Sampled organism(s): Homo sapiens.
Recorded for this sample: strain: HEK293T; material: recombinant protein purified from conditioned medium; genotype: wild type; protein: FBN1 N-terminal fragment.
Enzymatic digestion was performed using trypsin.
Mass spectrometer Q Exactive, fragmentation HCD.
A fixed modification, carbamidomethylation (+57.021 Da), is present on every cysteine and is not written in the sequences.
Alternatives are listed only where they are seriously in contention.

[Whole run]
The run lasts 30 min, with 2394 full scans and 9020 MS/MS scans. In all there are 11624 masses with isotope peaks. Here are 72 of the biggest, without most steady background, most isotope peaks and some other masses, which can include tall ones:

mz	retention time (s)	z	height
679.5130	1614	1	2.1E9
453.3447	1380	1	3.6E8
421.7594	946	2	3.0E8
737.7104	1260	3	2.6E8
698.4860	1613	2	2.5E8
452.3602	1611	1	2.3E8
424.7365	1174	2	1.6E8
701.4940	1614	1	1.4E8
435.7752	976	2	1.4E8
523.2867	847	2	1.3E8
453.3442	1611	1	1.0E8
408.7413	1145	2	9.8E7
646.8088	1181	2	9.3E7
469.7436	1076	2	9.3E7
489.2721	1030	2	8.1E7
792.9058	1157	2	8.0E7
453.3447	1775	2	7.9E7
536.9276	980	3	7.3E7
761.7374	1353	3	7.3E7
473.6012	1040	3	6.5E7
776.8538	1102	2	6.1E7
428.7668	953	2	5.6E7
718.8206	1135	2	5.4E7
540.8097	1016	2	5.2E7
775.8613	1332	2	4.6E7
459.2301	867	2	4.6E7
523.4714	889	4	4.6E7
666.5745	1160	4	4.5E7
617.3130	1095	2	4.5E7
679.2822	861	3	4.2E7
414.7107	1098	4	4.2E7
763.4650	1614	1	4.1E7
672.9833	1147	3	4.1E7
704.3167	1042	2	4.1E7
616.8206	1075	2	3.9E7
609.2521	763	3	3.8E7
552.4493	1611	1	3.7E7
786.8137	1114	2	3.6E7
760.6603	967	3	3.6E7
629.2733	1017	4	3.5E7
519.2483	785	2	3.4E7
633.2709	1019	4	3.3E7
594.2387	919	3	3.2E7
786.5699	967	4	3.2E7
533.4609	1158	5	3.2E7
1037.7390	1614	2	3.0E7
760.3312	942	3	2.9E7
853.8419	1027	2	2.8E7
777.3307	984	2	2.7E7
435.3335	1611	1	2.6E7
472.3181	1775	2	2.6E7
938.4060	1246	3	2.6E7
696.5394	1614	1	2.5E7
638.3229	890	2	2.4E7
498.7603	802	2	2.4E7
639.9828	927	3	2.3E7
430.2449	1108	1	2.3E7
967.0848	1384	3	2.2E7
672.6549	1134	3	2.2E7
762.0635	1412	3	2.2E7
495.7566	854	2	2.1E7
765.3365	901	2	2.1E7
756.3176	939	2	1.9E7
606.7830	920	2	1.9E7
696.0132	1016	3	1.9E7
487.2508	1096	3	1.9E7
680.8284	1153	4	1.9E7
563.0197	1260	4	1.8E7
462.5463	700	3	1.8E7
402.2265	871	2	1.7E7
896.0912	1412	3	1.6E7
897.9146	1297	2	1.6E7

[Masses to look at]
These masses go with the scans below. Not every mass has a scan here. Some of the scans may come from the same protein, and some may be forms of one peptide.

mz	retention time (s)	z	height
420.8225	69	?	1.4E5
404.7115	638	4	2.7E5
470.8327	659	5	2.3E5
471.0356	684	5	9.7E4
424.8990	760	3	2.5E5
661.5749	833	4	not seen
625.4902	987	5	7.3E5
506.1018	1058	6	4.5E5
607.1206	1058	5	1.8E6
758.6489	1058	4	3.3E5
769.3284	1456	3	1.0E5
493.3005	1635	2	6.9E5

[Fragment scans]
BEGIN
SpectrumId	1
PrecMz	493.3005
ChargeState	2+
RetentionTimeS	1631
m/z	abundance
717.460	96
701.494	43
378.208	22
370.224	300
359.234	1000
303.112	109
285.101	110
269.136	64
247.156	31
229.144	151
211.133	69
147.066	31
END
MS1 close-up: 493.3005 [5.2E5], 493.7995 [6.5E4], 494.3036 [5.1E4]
Assigned peaks: none made
Proposed peptide: unknown

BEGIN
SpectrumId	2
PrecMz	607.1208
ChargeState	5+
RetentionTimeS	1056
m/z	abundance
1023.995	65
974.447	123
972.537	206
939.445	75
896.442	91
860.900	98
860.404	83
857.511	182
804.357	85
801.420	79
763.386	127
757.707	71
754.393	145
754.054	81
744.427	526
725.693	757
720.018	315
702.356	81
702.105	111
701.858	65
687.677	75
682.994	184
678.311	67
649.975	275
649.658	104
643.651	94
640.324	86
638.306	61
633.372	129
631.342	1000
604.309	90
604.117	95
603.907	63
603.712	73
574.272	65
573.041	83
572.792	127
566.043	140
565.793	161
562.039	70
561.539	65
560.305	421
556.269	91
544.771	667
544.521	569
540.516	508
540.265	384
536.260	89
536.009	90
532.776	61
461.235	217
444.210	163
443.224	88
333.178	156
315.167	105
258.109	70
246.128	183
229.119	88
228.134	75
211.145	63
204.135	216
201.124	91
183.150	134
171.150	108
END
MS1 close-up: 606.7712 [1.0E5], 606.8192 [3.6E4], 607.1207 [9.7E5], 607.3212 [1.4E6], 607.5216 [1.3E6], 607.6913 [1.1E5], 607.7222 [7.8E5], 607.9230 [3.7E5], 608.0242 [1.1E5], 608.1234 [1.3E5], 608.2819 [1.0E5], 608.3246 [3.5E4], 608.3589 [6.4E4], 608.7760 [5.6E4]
Assigned peaks: 204.135 (y2), 333.178 (y3), 461.235 (y4), 560.305 (y5), 631.342 (y6), 744.427 (y7), 857.511 (y8), 972.537 (y9), 532.776 (b9²⁺), 649.658 (b17³⁺), 725.693 (b19³⁺), 763.386 (b20³⁺), 315.167 (y3-H2O), 443.224 (y4-H2O), 444.210 (y4-NH3), 211.145 (b2-NH3), 896.442 (b16-H2O²⁺), 603.712 (prec-NH3⁵⁺), 201.124 (internal-VE-CO), 228.134 (internal-IN), 229.119 (internal-VE), 258.109 (internal-QE), 603.907 (prec-NH3⁵⁺ iso1)
Proposed peptide: KVVEINHEDLGHDHVSHLDILAVQEGK
Confidence: strong, 90%
Protein: Zinc transporter ZIP10 (SLC39A10, Q9ULF5)

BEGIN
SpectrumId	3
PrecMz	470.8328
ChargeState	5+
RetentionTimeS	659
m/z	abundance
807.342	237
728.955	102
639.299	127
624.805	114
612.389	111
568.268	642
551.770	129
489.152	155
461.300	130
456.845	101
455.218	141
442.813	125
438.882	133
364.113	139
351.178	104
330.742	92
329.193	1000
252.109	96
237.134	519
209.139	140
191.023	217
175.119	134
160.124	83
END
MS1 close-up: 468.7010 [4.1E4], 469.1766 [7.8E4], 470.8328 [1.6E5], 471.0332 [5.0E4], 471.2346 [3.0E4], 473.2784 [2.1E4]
Assigned peaks: 175.119 (y1), 329.193 (y3), 455.218 (y8²⁺), 568.268 (y10²⁺), 624.805 (y11²⁺), 237.134 (b2), 351.178 (b3), 551.770 (b10²⁺), 209.139 (a2), 252.109 (internal-HN)
Proposed peptide: VHNPGHSHVHLPERN(deam)GHDPGR
Confidence: strong, 85%
Protein: Zinc transporter ZIP10 (SLC39A10, Q9ULF5)

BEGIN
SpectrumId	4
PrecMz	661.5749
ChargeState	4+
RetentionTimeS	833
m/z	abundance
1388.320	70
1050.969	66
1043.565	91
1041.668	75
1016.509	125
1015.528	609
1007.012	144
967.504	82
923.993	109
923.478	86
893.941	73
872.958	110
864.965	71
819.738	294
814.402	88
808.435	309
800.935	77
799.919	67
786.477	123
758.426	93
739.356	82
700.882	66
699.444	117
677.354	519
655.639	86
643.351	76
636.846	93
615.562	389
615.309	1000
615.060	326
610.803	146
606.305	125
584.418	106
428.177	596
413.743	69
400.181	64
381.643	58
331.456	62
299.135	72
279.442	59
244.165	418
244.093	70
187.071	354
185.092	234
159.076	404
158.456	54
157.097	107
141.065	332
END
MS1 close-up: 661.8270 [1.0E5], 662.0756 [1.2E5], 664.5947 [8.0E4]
Assigned peaks: 244.165 (y2), 584.418 (y5), 699.444 (y6), 786.477 (y7), 1043.565 (y9), 636.846 (y11²⁺), 700.882 (y12²⁺), 808.435 (y14²⁺), 872.958 (y15²⁺), 923.478 (y16²⁺), 1015.528 (y18²⁺), 677.354 (y18³⁺), 819.738 (y22³⁺), 615.060 (y22⁴⁺), 187.071 (b2), 799.919 (y14-NH3²⁺), 1007.012 (y18-NH3²⁺), 159.076 (a2), 157.097 (internal-PS-CO), 185.092 (internal-PS), 244.093 (internal-NE), 299.135 (internal-PSN), 428.177 (internal-EPSN)
Proposed peptide: GEPSNEPSTETNKTQEQSDVKLPK
Confidence: very strong, 99%
Protein: Zinc transporter ZIP10 (SLC39A10, Q9ULF5)

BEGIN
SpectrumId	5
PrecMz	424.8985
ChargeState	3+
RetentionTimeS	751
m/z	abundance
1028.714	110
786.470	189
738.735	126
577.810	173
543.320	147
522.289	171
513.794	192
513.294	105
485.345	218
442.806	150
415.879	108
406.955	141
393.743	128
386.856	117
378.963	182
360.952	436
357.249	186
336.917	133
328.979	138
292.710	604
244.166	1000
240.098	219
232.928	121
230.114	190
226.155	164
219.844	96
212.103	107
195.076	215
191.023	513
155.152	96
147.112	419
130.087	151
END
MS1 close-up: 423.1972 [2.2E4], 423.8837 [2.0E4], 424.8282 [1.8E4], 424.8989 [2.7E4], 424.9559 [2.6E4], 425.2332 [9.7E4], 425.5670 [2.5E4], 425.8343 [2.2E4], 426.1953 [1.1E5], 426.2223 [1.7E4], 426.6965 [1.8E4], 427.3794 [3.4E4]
Assigned peaks: 147.112 (y1), 244.166 (y2), 357.249 (y3), 485.345 (y4), 292.710 (y5²⁺), 786.470 (y7), 393.743 (y7²⁺), 522.289 (y9²⁺), 230.114 (b2), 130.087 (y1-NH3), 226.155 (y2-H2O), 513.294 (y9-H2O²⁺), 577.810 (y10-NH3²⁺), 212.103 (b2-H2O)
Proposed peptide: TQEQSDVKLPK
Confidence: very strong, 99%
Protein: Zinc transporter ZIP10 (SLC39A10, Q9ULF5)

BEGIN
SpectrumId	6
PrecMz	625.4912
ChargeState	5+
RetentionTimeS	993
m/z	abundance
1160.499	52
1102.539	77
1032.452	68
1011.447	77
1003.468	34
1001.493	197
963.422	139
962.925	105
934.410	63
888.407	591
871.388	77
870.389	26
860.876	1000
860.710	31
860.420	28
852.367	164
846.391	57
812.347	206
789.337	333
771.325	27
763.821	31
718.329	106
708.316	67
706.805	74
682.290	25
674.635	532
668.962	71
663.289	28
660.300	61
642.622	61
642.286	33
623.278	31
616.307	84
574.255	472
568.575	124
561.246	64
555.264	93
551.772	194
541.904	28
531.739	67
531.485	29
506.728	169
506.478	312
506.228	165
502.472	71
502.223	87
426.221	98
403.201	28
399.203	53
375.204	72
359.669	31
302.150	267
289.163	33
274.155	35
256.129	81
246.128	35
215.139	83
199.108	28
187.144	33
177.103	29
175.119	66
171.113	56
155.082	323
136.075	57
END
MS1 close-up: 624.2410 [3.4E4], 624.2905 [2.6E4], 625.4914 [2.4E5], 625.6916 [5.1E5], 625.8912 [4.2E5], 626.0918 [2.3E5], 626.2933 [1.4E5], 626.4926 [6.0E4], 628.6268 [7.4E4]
Assigned peaks: 175.119 (y1), 289.163 (y2), 426.221 (y3), 555.264 (y4), 718.329 (y5), 359.669 (y5²⁺), 846.391 (y6), 1032.452 (y8), 1160.499 (y9), 706.805 (y11²⁺), 763.821 (y12²⁺), 812.347 (y13²⁺), 541.904 (y13³⁺), 860.876 (y14²⁺), 574.255 (y14³⁺), 934.410 (y15²⁺), 623.278 (y15³⁺), 962.925 (y16²⁺), 642.286 (y16³⁺), 1011.447 (y17²⁺), 674.635 (y17³⁺), 708.316 (y18³⁺), 660.300 (b6), 789.337 (b7), 888.407 (b8), 1001.493 (b9), 1102.539 (b10), 551.772 (b10²⁺), 852.367 (y14-NH3²⁺), 199.108 (b2-NH3), 771.325 (b7-H2O), 870.389 (b8-H2O), 871.388 (b8-NH3), 155.082 (internal-PG), 187.144 (internal-IT-CO), 215.139 (internal-IT), 256.129 (internal-TPG), 302.150 (internal-PGF), 399.203 (internal-PGFP), 403.201 (internal-TPGF), 561.246 (internal-PPNHD), 136.075 (Y immonium), 642.622 (y16³⁺ iso1), 963.422 (y16²⁺ iso1)
Proposed peptide: KSNENSEVITPGFPPNHDQGEQYEHNR
Confidence: very strong, 99%
Protein: Zinc transporter ZIP10 (SLC39A10, Q9ULF5)

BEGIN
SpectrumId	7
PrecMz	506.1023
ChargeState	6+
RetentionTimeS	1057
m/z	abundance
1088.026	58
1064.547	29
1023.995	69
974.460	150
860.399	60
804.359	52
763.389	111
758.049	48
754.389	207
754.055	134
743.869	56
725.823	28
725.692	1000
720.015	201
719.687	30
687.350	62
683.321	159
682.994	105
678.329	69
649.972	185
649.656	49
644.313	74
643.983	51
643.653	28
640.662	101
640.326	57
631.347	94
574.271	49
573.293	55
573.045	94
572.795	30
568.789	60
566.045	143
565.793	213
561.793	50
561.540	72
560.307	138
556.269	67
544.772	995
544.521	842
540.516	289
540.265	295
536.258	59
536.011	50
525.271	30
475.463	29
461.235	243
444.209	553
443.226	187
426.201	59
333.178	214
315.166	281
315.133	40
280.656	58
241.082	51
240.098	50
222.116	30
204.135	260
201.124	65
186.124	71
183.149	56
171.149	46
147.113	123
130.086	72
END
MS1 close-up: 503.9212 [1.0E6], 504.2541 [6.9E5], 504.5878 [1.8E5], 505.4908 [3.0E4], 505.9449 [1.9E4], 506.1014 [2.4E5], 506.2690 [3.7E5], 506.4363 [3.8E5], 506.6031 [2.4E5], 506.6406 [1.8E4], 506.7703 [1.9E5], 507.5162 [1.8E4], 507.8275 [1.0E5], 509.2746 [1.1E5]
Same neutral mass as scan 2, at another charge and at about the same time. Recurring here: scan 2's b17³⁺, b19³⁺, b20³⁺, y2, y3, y4, y5 and y6.
Assigned peaks: 147.113 (y1), 204.135 (y2), 333.178 (y3), 461.235 (y4), 560.307 (y5), 280.656 (y5²⁺), 631.347 (y6), 1064.547 (b9), 743.869 (b13²⁺), 649.656 (b17³⁺), 687.350 (b18³⁺), 1088.026 (b19²⁺), 725.692 (b19³⁺), 763.389 (b20³⁺), 130.086 (y1-NH3), 186.124 (y2-H2O), 315.166 (y3-H2O), 443.226 (y4-H2O), 444.209 (y4-NH3), 222.116 (y4-H2O²⁺), 315.133 (internal-QEG)
Proposed peptide: KVVEINHEDLGHDHVSHLDILAVQEGK
Confidence: strong, 90%
Protein: Zinc transporter ZIP10 (SLC39A10, Q9ULF5)

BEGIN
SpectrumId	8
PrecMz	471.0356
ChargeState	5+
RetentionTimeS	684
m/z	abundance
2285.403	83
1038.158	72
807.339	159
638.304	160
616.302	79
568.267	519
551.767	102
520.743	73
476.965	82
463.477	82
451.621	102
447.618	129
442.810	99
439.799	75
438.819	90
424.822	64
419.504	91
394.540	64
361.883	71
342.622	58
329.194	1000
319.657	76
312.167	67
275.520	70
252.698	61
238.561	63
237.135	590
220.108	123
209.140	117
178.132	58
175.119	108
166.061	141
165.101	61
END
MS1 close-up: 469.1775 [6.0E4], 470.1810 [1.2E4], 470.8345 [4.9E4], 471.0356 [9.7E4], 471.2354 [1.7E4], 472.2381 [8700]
Assigned peaks: 175.119 (y1), 329.194 (y3), 165.101 (y3²⁺), 638.304 (y6), 319.657 (y6²⁺), 568.267 (y10²⁺), 237.135 (b2), 551.767 (b10²⁺), 312.167 (y3-NH3), 616.302 (y11-NH3²⁺), 209.140 (a2)
Proposed peptide: VHNPGHSHVHLPERN(deam)GHDPGR at M+1
Confidence: strong, 90%
Protein: Zinc transporter ZIP10 (SLC39A10, Q9ULF5)

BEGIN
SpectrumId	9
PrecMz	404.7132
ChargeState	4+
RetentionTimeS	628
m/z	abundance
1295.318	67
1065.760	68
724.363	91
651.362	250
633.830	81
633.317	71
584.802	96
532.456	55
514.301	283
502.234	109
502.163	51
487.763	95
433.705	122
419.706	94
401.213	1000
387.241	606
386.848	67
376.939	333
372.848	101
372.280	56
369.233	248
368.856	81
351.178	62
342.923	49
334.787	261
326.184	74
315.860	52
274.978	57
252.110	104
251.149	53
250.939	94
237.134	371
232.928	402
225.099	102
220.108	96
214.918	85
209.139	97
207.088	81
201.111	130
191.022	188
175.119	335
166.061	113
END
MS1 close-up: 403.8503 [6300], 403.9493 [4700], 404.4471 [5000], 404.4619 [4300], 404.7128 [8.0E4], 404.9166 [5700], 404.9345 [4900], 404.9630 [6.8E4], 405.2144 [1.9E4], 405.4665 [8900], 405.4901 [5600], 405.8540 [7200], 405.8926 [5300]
Relative to scan 3, this peptide measures about 734.30 Da lighter. The peaks in common include scan 3's b2, b3 and y1. Moved by the same mass, divided by the ion's charge: that scan's y10²⁺ to 201.111 (y3²⁺ here).
Assigned peaks: 175.119 (y1), 401.213 (y3), 201.111 (y3²⁺), 514.301 (y4), 651.362 (y5), 326.184 (y5²⁺), 487.763 (y8²⁺), 584.802 (y10²⁺), 237.134 (b2), 351.178 (b3), 433.705 (b8²⁺), 209.139 (a2), 207.088 (internal-HS-H2O), 225.099 (internal-HS), 251.149 (internal-HL), 252.110 (internal-HN)
Proposed peptide: VHNPGHSHVHLPER
Confidence: very strong, 99%
Protein: Zinc transporter ZIP10 (SLC39A10, Q9ULF5)

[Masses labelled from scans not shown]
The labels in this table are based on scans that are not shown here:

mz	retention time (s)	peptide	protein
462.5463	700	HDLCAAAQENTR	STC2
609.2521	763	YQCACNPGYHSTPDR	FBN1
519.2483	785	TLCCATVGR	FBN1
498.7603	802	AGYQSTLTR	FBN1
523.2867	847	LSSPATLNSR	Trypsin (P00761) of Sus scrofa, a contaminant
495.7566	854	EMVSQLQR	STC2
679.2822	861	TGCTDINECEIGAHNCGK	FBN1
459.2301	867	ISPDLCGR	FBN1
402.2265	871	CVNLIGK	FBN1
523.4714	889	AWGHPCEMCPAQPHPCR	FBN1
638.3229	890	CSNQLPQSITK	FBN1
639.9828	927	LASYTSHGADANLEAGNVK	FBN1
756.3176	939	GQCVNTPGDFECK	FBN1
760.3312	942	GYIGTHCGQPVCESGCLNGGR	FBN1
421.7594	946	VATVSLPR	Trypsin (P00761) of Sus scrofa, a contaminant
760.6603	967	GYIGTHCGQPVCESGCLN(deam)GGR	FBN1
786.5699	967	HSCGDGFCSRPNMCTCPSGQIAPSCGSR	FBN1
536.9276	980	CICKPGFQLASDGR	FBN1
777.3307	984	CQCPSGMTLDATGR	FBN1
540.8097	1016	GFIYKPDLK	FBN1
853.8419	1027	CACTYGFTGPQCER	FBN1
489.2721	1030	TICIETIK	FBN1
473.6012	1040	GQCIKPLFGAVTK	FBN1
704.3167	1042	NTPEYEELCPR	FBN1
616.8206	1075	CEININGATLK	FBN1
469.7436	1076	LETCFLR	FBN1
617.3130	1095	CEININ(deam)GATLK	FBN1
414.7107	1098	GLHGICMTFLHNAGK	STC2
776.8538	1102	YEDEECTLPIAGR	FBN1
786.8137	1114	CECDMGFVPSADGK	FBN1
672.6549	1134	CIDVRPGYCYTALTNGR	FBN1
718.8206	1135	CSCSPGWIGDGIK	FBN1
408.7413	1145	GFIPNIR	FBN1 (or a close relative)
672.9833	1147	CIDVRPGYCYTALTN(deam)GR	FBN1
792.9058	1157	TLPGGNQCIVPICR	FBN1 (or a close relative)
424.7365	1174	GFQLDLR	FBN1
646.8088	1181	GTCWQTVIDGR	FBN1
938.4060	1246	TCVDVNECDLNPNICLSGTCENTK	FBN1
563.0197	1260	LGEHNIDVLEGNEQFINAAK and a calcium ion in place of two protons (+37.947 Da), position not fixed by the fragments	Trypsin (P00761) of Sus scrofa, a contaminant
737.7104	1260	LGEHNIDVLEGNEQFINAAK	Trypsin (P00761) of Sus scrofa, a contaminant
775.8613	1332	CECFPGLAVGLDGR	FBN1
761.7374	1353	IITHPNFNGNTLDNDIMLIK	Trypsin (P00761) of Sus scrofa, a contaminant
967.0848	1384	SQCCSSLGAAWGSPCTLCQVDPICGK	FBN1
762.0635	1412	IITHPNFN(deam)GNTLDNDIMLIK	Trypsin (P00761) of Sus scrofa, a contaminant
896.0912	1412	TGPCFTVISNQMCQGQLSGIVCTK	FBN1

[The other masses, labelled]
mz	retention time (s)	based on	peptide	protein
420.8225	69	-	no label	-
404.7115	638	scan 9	VHNPGHSHVHLPER	SLC39A10
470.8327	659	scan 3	VHNPGHSHVHLPERN(deam)GHDPGR	SLC39A10
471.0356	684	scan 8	VHNPGHSHVHLPERN(deam)GHDPGR at M+1	SLC39A10
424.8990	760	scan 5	TQEQSDVKLPK	SLC39A10
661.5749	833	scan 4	GEPSNEPSTETNKTQEQSDVKLPK	SLC39A10
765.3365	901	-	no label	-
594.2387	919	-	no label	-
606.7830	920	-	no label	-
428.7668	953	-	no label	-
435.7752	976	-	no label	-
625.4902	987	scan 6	KSNENSEVITPGFPPNHDQGEQYEHNR	SLC39A10
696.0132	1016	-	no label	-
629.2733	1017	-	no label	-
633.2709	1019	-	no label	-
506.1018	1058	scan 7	KVVEINHEDLGHDHVSHLDILAVQEGK	SLC39A10
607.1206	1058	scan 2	KVVEINHEDLGHDHVSHLDILAVQEGK	SLC39A10
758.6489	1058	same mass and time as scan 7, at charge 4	KVVEINHEDLGHDHVSHLDILAVQEGK	SLC39A10
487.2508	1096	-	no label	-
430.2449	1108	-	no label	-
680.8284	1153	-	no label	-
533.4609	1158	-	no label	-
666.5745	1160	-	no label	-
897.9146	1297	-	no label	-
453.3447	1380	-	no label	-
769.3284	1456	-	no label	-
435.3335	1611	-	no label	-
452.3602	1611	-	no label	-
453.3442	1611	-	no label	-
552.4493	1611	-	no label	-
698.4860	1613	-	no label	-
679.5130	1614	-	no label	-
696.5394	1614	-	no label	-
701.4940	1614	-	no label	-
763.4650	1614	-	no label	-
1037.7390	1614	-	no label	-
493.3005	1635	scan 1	no label	-
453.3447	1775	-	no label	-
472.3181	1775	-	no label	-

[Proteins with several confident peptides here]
- Scans 2, 3, 4, 5, 6, 7, 8 and 9: 6 peptides of Zinc transporter ZIP10 (SLC39A10, Q9ULF5). These scans cover residues 95-121, 207-230, 239-265 and 272-292 of its 831 residues.